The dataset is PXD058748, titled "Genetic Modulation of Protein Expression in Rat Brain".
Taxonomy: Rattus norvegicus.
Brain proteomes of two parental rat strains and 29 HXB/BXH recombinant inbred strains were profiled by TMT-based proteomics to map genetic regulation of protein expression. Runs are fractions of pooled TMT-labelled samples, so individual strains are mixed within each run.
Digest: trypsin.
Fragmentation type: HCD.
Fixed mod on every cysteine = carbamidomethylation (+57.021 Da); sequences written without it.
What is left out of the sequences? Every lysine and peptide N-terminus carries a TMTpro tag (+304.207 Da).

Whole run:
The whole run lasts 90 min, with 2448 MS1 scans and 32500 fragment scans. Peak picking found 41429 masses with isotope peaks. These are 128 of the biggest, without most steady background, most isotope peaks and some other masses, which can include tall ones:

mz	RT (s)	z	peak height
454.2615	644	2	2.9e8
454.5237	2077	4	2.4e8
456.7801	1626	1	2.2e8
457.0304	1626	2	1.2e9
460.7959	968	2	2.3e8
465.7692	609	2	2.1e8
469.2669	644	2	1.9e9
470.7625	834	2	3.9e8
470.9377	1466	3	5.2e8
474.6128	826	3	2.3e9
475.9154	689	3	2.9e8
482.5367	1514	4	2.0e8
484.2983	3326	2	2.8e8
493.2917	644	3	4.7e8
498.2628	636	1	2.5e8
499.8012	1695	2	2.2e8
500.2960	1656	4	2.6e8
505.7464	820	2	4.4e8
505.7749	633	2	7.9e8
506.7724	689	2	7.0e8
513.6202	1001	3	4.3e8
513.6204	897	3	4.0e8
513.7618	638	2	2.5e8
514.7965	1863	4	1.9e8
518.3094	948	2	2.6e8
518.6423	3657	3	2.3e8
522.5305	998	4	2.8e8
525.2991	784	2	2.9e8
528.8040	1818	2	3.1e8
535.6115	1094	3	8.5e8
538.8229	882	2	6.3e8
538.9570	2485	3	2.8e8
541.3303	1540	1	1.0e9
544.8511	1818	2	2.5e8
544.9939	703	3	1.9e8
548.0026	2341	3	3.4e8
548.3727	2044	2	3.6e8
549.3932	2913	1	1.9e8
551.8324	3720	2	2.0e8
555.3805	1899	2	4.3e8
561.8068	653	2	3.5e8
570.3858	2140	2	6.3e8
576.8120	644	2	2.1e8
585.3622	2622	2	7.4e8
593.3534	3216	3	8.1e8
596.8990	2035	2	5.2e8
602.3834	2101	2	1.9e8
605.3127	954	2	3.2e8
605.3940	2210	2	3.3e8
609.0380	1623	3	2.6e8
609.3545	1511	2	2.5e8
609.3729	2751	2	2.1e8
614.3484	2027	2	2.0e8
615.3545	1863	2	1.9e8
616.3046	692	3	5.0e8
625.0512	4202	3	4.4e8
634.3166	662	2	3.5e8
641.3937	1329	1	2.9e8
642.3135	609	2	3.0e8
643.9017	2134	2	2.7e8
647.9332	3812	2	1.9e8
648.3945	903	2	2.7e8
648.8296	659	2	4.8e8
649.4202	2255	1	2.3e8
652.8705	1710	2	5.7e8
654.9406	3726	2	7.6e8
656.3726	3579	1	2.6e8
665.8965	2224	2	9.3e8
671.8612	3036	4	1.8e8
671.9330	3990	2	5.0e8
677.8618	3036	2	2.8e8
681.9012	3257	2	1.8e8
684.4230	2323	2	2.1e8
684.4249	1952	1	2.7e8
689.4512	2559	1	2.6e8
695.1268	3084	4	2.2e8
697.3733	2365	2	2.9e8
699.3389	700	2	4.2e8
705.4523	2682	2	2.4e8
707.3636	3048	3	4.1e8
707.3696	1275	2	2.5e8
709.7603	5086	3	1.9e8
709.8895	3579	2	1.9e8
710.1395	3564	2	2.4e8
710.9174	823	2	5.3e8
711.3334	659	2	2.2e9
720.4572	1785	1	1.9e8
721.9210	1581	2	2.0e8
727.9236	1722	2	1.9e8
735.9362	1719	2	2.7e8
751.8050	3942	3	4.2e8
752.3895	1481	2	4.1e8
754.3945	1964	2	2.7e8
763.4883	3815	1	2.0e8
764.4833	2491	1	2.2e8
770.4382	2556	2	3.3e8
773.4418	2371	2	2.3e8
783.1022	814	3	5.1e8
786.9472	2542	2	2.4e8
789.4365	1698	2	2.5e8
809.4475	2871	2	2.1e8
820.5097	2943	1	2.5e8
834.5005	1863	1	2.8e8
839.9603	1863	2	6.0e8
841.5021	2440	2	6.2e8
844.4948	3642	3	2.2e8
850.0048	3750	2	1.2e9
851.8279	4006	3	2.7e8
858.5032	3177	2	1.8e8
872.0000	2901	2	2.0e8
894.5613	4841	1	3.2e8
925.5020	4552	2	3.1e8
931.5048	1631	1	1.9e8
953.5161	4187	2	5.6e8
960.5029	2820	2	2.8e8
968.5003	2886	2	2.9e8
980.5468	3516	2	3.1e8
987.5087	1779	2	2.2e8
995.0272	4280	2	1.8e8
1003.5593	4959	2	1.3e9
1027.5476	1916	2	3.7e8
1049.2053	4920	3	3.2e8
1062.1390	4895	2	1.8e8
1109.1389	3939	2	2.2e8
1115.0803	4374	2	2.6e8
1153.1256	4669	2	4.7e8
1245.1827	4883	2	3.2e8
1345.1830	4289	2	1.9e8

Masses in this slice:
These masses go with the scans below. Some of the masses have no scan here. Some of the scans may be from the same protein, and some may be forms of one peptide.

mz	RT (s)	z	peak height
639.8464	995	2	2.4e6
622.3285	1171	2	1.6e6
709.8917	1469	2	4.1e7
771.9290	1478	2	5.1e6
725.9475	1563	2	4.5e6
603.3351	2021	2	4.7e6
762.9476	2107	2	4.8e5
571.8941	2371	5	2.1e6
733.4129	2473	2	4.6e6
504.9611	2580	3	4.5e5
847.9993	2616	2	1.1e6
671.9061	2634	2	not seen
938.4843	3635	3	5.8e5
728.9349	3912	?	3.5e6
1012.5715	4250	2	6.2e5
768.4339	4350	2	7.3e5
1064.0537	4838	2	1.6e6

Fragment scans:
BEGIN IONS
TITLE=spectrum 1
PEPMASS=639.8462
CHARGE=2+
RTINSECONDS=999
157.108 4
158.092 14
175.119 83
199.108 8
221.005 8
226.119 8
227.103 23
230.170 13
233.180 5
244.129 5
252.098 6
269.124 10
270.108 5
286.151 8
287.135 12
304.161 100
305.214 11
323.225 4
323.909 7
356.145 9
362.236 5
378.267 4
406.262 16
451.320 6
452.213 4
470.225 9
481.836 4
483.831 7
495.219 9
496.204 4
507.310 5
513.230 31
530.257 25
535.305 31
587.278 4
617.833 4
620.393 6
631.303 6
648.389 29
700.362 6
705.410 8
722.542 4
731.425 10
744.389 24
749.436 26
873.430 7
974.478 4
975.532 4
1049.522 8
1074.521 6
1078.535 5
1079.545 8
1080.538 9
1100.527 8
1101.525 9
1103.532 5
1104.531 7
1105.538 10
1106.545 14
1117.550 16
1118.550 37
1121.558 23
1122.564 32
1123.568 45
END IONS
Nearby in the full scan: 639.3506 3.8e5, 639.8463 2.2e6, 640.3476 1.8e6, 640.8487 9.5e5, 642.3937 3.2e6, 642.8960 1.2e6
Sequence: TELTPEER
Certainty: 0.99
From: Utrophin (Utrn, G3V7L1)
Peak identities:
y1 +R	175.119
y2 +E	304.161
y4 +PE	530.257
y5 +T	631.303
y6 +L	744.389
y7 +E	873.430
b1 +T	406.262
b2 +E	535.305
b3 +L	648.389
b4 +T	749.436
b6 +PE	975.532
y1-H2O	157.108
y1-NH3	158.092
y2-H2O	286.151
y2-NH3	287.135
y4-NH3	513.230
b4-H2O	731.425
a1	378.267
a2	507.310
a3	620.393
internal TP	199.108
internal PE	227.103
internal PEE	356.145
tag ion	305.214

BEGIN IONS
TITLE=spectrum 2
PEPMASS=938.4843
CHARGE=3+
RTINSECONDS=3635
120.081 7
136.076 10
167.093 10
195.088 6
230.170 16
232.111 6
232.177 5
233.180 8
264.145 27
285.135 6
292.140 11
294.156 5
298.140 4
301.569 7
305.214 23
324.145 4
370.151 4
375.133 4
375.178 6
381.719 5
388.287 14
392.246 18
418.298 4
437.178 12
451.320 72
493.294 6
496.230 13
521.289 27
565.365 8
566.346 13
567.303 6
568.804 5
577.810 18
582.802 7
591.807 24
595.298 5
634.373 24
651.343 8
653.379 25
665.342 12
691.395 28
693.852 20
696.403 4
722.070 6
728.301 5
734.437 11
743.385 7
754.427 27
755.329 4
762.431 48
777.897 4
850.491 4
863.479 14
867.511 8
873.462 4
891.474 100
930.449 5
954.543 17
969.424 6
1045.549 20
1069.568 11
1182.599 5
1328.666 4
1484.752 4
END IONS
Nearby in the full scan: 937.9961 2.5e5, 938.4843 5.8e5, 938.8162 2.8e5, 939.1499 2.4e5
Sequence: SELGAEPGHFGVCVDSLTSDK
Certainty: 0.99
From: Unconventional myosin-IXb (Myo9b, Q63358)
Peak identities:
y1 +K	451.320
y2 +D	566.346
y3 +S	653.379
y4 +T	754.427
y5 +L	867.511
y6 +S	954.543
y7 +D	1069.568
y9 +CV	1328.666
y11 +GV	1484.752
b1 +S	392.246
b2 +E	521.289
b3 +L	634.373
b4 +G	691.395
b5 +A	762.431
b6 +E	891.474
b8 +PG	1045.549
b9 +H	1182.599
b9²⁺	591.807
b10²⁺ +F	665.342
b11²⁺ +G	693.852
b12²⁺ +V	743.385
b15²⁺ +CVD	930.449
y5-NH3	850.491
b6-H2O	873.462
b9-H2O²⁺	582.802
a2	493.294
a5	734.437
a6	863.479
internal GH-CO	167.093
internal GH	195.088
internal HF	285.135
internal PGH	292.140
internal AEP	298.140
internal CVD	375.133
internal PGHFG	496.230
internal PGHFGV	595.298
immonium F	120.081
tag ion	305.214

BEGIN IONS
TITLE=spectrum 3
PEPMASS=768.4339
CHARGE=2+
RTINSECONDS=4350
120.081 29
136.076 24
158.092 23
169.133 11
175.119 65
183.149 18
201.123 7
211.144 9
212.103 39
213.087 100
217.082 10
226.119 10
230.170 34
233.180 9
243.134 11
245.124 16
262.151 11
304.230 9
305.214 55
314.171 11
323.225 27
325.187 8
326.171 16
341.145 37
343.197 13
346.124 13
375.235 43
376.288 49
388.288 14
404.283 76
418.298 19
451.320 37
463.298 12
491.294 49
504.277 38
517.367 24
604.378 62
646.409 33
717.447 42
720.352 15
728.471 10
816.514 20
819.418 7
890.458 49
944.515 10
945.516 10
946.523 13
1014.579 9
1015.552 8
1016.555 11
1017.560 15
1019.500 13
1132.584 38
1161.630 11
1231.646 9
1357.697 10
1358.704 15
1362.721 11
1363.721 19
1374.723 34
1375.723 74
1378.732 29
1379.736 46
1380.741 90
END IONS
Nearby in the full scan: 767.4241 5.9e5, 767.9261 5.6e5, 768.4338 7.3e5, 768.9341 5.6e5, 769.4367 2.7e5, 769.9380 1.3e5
Sequence: VIEAVSEELSR
Certainty: 0.99
From: Exocyst complex component 2 (Exoc2, O54921)
Peak identities:
y1 +R	175.119
y2 +S	262.151
y3 +L	375.235
y4 +E	504.277
y6 +SE	720.352
y7 +V	819.418
y8 +A	890.458
y9 +E	1019.500
y10 +I	1132.584
b1 +V	404.283
b2 +I	517.367
b3 +E	646.409
b4 +A	717.447
b5 +V	816.514
b8 +SEE	1161.630
y1-NH3	158.092
y2-NH3	245.124
b7-H2O	1014.579
a1	376.288
internal IEA	314.171
internal SEE	346.124
tag ion	305.214

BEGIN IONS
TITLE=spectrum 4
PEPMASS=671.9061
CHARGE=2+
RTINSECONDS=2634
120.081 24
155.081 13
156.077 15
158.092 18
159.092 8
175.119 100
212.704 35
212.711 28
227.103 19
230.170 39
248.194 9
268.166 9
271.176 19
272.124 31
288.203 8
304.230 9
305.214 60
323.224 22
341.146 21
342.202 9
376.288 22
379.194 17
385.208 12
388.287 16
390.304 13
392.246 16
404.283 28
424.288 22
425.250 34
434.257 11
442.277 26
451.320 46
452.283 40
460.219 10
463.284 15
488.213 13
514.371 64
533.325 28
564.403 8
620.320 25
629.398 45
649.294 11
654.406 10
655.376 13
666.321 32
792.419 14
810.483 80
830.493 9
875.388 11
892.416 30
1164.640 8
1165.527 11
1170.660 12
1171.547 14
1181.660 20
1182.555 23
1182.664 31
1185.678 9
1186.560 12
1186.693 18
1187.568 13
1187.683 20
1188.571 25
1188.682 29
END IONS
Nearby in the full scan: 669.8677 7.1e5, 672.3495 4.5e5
Sequence: VEPSLAPGIR
Certainty: 0.99
From: MIA SH3 domain ER export factor 3 (Mia3, A0ABK0LMS4)
Peak identities:
y1 +R	175.119
y2 +I	288.203
y4 +PG	442.277
y8	810.483
b1 +V	404.283
b2 +E	533.325
b5 +PSL	830.493
y1-NH3	158.092
y2-NH3	271.176
y4-NH3	425.250
a1	376.288
internal PGI	268.166
tag ion	305.214

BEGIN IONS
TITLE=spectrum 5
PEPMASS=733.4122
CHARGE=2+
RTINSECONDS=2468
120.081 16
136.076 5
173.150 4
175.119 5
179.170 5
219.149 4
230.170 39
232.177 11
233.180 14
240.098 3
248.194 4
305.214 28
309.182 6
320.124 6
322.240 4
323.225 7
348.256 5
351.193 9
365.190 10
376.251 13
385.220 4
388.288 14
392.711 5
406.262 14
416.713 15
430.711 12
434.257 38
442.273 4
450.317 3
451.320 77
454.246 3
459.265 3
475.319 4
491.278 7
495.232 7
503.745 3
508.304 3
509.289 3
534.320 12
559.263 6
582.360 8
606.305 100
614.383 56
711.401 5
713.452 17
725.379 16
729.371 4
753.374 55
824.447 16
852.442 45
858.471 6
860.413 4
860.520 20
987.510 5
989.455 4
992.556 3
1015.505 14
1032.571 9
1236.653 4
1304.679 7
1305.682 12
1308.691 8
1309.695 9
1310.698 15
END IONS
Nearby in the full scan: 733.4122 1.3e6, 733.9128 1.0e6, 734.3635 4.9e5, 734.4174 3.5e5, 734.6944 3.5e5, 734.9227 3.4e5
Sequence: EGDFVYK
Certainty: 0.99
From: SAM and SH3 domain containing 1 (Sash1, A0A8I6GLI1)
Peak identities:
y1 +K	451.320
y2 +Y	614.383
y3 +V	713.452
y4 +F	860.520
y6 +GD	1032.571
b1 +E	434.257
b2 +G	491.278
b3 +D	606.305
b4 +F	753.374
b5 +V	852.442
b6 +Y	1015.505
a1	406.262
a4	725.379
a5	824.447
a6	987.510
internal GDF	320.124
immonium F	120.081
immonium Y	136.076
tag ion	305.214

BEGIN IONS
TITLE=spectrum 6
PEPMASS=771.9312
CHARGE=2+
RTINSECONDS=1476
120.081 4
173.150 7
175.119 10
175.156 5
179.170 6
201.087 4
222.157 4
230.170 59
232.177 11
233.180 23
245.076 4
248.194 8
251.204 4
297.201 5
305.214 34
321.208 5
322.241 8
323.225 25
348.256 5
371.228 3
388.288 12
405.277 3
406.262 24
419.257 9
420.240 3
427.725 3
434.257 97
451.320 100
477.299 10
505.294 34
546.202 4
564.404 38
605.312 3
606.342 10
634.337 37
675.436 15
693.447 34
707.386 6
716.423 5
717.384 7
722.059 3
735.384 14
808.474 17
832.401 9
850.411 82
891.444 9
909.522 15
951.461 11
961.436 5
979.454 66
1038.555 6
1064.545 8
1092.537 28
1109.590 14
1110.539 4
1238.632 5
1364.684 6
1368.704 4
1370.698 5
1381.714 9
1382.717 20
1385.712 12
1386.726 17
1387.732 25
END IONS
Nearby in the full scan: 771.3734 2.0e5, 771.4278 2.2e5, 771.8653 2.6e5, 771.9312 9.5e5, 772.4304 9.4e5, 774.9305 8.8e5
Sequence: EAETDEIK
Certainty: 0.99
From: RB1-inducible coiled-coil protein 1 (Rb1cc1, D3ZHK4)
Peak identities:
y1 +K	451.320
y2 +I	564.404
y3 +E	693.447
y4 +D	808.474
y5 +T	909.522
y6 +E	1038.555
b1 +E	434.257
b2 +A	505.294
b3 +E	634.337
b4 +T	735.384
b5 +D	850.411
b6 +E	979.454
b7 +I	1092.537
y3-H2O	675.436
b5-H2O	832.401
b6-H2O	961.436
a1	406.262
a2	477.299
a3	606.342
a4	707.386
a6	951.461
a7	1064.545
internal AE	201.087
internal DE	245.076
tag ion	305.214

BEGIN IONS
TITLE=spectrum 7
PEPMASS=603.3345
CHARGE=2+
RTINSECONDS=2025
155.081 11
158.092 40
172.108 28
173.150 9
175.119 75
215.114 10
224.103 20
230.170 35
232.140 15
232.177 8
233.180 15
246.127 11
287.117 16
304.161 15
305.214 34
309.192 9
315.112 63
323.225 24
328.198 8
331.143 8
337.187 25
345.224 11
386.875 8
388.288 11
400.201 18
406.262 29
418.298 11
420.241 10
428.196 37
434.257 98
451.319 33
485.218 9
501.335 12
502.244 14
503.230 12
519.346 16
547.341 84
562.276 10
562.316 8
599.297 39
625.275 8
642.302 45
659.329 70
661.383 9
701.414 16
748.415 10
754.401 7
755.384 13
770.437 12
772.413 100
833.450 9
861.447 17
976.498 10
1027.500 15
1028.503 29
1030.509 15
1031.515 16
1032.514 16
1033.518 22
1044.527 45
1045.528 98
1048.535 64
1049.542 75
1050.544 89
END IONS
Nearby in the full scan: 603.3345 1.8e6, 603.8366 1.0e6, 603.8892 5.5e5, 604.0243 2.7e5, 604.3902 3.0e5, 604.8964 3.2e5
Sequence: ELPGCLGR
Certainty: 0.99
From: N-acylglucosamine 2-epimerase (Renbp, P51607)
Peak identities:
y1 +R	175.119
y2 +G	232.140
y3 +L	345.224
y5 +GC	562.276
y6 +P	659.329
y7 +L	772.413
b1 +E	434.257
b2 +L	547.341
b4 +PG	701.414
b5 +C	861.447
y1-NH3	158.092
y2-NH3	215.114
y3-NH3	328.198
y6-NH3	642.302
y7-NH3	755.384
a1	406.262
a2	519.346
a5	833.450
internal PGC	315.112
internal GCL	331.143
internal LPGC	428.196
internal PGCLG	485.218
tag ion	305.214

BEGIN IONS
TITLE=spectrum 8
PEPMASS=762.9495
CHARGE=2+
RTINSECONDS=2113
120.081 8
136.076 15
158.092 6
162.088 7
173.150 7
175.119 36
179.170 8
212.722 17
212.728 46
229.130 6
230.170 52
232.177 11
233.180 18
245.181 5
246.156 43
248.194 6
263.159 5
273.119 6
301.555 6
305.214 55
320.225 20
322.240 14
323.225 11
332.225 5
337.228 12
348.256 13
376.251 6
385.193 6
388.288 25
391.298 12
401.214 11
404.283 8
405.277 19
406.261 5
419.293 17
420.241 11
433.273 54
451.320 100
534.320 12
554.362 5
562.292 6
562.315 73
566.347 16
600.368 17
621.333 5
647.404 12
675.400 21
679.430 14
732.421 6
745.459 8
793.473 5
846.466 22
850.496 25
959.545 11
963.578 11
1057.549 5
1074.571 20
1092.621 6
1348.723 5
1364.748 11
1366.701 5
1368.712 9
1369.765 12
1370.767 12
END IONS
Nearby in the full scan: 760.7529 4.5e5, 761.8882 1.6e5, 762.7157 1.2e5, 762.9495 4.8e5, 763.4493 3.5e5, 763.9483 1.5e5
Sequence: QEIGNLDK
Certainty: 0.99
From: Serine palmitoyltransferase 2 (Sptlc2, Q3B7D2)
Peak identities:
y1 +K	451.320
y2 +D	566.347
y3 +L	679.430
y4 +N	793.473
y5 +G	850.496
y6 +I	963.578
y7 +E	1092.621
b1 +Q	433.273
b2 +E	562.315
b3 +I	675.400
b4 +G	732.421
b5 +N	846.466
b6 +L	959.545
b7 +D	1074.571
b7-NH3	1057.549
a1	405.277
a2	534.320
a3	647.404
tag ion	305.214

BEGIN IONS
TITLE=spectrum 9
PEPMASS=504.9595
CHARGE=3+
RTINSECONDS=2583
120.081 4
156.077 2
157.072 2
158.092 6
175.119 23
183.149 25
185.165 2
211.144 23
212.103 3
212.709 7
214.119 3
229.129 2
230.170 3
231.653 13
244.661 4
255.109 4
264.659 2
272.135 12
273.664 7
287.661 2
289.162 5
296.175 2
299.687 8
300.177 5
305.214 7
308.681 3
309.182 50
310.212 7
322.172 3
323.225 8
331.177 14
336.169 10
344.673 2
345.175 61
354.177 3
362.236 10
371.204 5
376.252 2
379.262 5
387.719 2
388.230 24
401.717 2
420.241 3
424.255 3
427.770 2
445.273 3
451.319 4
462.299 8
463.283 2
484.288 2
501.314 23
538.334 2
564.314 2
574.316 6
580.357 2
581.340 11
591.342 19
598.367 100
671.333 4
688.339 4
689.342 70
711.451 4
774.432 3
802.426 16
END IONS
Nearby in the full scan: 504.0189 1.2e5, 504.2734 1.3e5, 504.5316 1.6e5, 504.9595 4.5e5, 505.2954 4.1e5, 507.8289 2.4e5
Sequence: DDPGIIM(ox)K
Certainty: 0.75
Other possibilities: ASEKAENR [0.10]; other [0.15]
More than one peptide fits the precursor and some of the fragments.
From: FGFR1 oncogene partner 2 homolog (Fgfr1op2, Q6TA25), if the peptide is right
Peak identities, assuming the first:
y1 +K	451.319
b1 +D	420.241
b4 +DPG	689.342
b5 +I	802.426
b4-H2O	671.333
a5	774.432
tag ion	305.214

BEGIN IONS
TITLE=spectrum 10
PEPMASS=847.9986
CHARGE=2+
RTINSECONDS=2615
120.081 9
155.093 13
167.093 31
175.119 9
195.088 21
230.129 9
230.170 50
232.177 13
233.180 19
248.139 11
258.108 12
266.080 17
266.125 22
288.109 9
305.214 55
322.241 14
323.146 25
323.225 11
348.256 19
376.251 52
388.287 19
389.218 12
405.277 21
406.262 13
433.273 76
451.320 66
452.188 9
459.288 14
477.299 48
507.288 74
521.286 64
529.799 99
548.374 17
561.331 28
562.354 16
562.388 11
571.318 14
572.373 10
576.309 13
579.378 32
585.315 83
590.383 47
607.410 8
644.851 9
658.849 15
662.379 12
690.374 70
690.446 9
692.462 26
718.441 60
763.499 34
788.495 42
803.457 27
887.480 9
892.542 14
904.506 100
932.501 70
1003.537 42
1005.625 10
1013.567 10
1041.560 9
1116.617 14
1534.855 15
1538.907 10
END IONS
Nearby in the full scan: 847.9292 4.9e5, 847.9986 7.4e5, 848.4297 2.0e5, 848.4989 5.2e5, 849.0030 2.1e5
Sequence: QQELEALQK
Certainty: 0.99
From: Unconventional myosin-X (Myo10, D3ZJP6)
Peak identities:
y1 +K	451.320
y2 +Q	579.378
y3 +L	692.462
y4 +A	763.499
y5 +E	892.542
y6 +L	1005.625
b1 +Q	433.273
b2 +Q	561.331
b3 +E	690.374
b4 +L	803.457
b5 +E	932.501
b6 +A	1003.537
b7 +L	1116.617
y2-NH3	562.354
a1	405.277
a3	662.379
a5	904.506
tag ion	305.214

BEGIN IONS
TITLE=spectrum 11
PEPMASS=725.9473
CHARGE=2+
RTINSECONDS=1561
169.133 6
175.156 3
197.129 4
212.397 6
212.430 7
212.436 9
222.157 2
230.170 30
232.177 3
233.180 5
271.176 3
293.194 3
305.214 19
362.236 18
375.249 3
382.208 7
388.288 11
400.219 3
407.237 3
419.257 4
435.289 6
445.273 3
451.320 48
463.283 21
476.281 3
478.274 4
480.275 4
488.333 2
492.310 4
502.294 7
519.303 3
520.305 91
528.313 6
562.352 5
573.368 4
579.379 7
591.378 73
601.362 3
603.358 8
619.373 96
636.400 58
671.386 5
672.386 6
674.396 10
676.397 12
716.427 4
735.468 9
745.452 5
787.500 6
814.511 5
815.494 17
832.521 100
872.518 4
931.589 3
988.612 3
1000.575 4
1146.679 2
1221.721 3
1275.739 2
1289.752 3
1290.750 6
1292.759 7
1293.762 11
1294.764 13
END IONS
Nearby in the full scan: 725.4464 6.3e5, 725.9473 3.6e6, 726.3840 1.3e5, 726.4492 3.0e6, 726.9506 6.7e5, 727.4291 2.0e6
Sequence: GTGVPVGQK
Certainty: 0.99
From: Neurotrimin (Ntm, Q62718)
Peak identities:
y1 +K	451.320
y2 +Q	579.379
y3 +G	636.400
y4 +V	735.468
y5 +P	832.521
y6 +V	931.589
y7 +G	988.612
b1 +G	362.236
b2 +T	463.283
b3 +G	520.305
b4 +V	619.373
b5 +P	716.427
b6 +V	815.494
b7 +G	872.518
b8 +Q	1000.575
y2-NH3	562.352
b2-H2O	445.273
b3-H2O	502.294
b4-H2O	601.362
a2	435.289
a3	492.310
a4	591.378
a6	787.500
internal VP-CO	169.133
internal VP	197.129
internal PVGQ	382.208
tag ion	305.214

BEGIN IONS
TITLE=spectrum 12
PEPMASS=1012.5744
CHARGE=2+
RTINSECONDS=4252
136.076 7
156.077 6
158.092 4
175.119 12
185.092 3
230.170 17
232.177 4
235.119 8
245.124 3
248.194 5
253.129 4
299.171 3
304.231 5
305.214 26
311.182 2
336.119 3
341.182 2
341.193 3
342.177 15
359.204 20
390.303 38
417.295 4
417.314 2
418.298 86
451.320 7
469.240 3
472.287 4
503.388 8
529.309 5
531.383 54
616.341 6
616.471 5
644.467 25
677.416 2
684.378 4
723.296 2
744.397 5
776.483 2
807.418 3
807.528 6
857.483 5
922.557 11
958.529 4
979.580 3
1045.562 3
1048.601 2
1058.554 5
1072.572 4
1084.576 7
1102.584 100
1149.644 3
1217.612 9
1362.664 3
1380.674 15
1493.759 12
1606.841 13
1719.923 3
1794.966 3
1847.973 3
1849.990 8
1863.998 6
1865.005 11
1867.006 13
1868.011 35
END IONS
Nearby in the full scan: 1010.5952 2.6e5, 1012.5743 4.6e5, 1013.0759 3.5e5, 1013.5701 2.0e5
Sequence: LLIYDGSTLQSGIPSR
Certainty: 0.99
From: RCG47027 (rCG_47027, A6KUH4)
Peak identities:
y1 +R	175.119
y3 +PS	359.204
y4 +I	472.287
y5 +G	529.309
y6 +S	616.341
y7 +Q	744.397
y8 +L	857.483
y9 +T	958.529
y10 +S	1045.562
y11 +G	1102.584
y12 +D	1217.612
y13 +Y	1380.674
y14 +I	1493.759
y15 +L	1606.841
b1 +L	418.298
b2 +L	531.383
b3 +I	644.467
b4 +Y	807.528
b5 +D	922.557
b6 +G	979.580
y1-NH3	158.092
y2-NH3	245.124
y3-H2O	341.193
y3-NH3	342.177
y11-H2O	1084.576
y13-H2O	1362.664
b7-H2O	1048.601
b8-H2O	1149.644
a1	390.303
a2	503.388
a3	616.471
internal PS	185.092
internal YDG	336.119
immonium Y	136.076
tag ion	305.214

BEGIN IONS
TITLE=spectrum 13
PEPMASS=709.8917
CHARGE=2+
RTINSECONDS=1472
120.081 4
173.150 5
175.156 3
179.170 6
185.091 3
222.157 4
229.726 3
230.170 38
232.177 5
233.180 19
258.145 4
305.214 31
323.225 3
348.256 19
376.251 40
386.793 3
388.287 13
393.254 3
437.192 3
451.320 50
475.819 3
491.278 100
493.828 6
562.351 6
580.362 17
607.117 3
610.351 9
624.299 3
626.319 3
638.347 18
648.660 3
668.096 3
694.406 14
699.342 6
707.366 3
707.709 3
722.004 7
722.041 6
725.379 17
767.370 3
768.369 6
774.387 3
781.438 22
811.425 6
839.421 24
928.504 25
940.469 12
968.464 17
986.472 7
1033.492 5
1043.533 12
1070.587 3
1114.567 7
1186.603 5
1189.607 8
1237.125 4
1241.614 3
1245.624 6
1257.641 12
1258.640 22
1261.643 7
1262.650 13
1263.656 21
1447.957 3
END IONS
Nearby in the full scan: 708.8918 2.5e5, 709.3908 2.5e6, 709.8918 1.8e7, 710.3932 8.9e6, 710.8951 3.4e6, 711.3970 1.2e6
Sequence: ADFSNEK
Certainty: 0.99
From: Acylphosphatase-2 (Acyp2, P35745)
Peak identities:
y1 +K	451.320
y2 +E	580.362
y3 +N	694.406
y4 +S	781.438
y5 +F	928.504
y6 +D	1043.533
b1 +A	376.251
b2 +D	491.278
b3 +F	638.347
b4 +S	725.379
b5 +N	839.421
b6 +E	968.464
y2-H2O	562.351
b4-H2O	707.366
a1	348.256
a3	610.351
a5	811.425
a6	940.469
immonium F	120.081
tag ion	305.214

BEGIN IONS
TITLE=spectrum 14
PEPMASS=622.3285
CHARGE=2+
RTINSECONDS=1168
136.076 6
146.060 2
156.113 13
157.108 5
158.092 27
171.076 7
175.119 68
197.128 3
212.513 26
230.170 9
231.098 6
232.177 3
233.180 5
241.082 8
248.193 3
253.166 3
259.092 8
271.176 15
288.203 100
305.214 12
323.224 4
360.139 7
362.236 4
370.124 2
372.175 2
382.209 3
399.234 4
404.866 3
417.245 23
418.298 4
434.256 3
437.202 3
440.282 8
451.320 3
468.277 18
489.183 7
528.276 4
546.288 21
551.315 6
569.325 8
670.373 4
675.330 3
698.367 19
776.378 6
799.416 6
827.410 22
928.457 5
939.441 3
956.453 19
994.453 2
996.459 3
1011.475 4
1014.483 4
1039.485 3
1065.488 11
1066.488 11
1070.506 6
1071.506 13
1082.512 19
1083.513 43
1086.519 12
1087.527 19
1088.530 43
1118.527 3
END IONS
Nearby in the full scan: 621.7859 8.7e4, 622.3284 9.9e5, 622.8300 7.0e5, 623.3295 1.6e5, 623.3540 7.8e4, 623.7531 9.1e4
Sequence: YTEEELR
Certainty: 0.99
From: MIA SH3 domain ER export factor 3 (Mia3, A0ABK0LMS4)
Peak identities:
y1 +R	175.119
y2 +L	288.203
y3 +E	417.245
y4 +E	546.288
y5 +E	675.330
y6 +T	776.378
b1 +Y	468.277
b2 +T	569.325
b3 +E	698.367
b4 +E	827.410
b5 +E	956.453
y1-H2O	157.108
y1-NH3	158.092
y2-NH3	271.176
y3-H2O	399.234
y4-H2O	528.276
b2-H2O	551.315
a1	440.282
a3	670.373
a4	799.416
a5	928.457
internal TE	231.098
internal EE-H2O	241.082
internal EE	259.092
internal TEE	360.139
internal EEL	372.175
internal TEEE	489.183
immonium Y	136.076
tag ion	305.214

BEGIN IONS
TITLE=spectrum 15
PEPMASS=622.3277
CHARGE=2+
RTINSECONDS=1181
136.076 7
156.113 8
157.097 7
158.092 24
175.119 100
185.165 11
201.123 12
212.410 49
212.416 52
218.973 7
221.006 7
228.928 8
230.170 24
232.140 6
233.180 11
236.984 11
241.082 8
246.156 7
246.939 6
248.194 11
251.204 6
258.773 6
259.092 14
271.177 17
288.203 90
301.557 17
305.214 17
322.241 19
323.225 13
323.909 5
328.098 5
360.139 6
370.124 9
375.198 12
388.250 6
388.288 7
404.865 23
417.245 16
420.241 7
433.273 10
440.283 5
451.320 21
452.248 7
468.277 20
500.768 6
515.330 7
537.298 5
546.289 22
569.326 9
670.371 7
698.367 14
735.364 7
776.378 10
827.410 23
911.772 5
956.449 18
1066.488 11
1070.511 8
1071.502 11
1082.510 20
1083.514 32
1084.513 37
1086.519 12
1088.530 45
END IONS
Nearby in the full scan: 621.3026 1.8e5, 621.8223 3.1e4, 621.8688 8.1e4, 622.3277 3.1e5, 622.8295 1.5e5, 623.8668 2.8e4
The same precursor as scan 14 and at about the same time. Shared peaks include that scan's b3, b4, b5, y1, y2, y3, y4 and y6.
Sequence: YTEEELR
Certainty: 0.99
From: MIA SH3 domain ER export factor 3 (Mia3, A0ABK0LMS4)
Peak identities:
y1 +R	175.119
y2 +L	288.203
y3 +E	417.245
y4 +E	546.289
y6 +TE	776.378
b1 +Y	468.277
b2 +T	569.326
b3 +E	698.367
b4 +E	827.410
b5 +E	956.449
y1-NH3	158.092
y2-NH3	271.177
a1	440.283
a3	670.371
internal TEE	360.139
immonium Y	136.076
tag ion	305.214

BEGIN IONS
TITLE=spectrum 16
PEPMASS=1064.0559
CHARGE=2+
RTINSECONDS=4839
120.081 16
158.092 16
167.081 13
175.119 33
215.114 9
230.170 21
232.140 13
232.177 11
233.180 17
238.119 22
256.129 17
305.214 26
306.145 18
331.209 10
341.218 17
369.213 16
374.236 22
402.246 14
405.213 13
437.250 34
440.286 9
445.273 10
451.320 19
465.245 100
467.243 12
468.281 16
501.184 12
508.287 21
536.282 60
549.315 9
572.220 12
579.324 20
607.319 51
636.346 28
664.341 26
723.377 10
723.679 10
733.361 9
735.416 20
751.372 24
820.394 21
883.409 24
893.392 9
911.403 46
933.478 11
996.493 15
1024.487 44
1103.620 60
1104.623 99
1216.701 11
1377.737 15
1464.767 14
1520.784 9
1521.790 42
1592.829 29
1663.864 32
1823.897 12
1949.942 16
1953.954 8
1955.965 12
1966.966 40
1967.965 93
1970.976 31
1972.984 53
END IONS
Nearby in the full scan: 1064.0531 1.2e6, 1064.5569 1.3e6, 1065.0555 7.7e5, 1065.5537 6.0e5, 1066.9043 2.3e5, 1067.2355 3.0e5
Sequence: CAAGSCIPSAIVSFAVGR
Certainty: 0.99
From: Modulator of VRAC current 1 (Mlc1, D4ABB2)
Peak identities:
y1 +R	175.119
y2 +G	232.140
y3 +V	331.209
y4 +A	402.246
y5 +F	549.315
y6 +S	636.346
y7 +V	735.416
y11	1103.620
y12 +I	1216.701
y15 +GSC	1520.784
b1 +C	465.245
b2 +A	536.282
b3 +A	607.319
b4 +G	664.341
b5 +S	751.372
b6 +C	911.403
b7 +I	1024.487
y1-NH3	158.092
y2-NH3	215.114
y14-H2O²⁺	723.377
b5-H2O	733.361
b6-H2O	893.392
a1	437.250
a2	508.287
a3	579.324
a6	883.409
a7	996.493
internal PSA-H2O	238.119
internal PSA	256.129
internal SFA	306.145
internal IPSA	369.213
internal VSFA	405.213
internal PSAIV	468.281
immonium F	120.081
tag ion	305.214

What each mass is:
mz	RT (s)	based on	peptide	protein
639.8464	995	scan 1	TELTPEER	Utrn
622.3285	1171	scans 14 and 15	YTEEELR	Mia3
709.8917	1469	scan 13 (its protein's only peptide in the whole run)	ADFSNEK	Acyp2 (rests on one peptide)
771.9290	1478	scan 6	EAETDEIK	Rb1cc1
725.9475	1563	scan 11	GTGVPVGQK	Ntm
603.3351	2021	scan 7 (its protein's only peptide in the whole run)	ELPGCLGR	Renbp (rests on one peptide)
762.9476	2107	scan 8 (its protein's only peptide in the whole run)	QEIGNLDK	Sptlc2 (rests on one peptide)
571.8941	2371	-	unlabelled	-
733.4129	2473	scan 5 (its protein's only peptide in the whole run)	EGDFVYK	Sash1 (rests on one peptide)
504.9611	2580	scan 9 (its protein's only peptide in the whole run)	DDPGIIM(ox)K (uncertain)	Fgfr1op2, if the peptide is right (rests on one peptide)
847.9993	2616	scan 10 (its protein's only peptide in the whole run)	QQELEALQK	Myo10 (rests on one peptide)
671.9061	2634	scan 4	VEPSLAPGIR	Mia3
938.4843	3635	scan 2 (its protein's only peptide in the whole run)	SELGAEPGHFGVCVDSLTSDK	Myo9b (rests on one peptide)
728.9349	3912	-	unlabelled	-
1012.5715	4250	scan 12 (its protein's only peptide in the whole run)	LLIYDGSTLQSGIPSR	RCG47027 (A6KUH4) (rests on one peptide)
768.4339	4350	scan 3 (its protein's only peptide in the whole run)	VIEAVSEELSR	Exoc2 (rests on one peptide)
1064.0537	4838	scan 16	CAAGSCIPSAIVSFAVGR	Mlc1

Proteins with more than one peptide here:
- Scans 4, 14 and 15: 2 peptides of MIA SH3 domain ER export factor 3 (Mia3, A0ABK0LMS4). These scans cover residues 108-114 and 360-369 of its 1968 residues.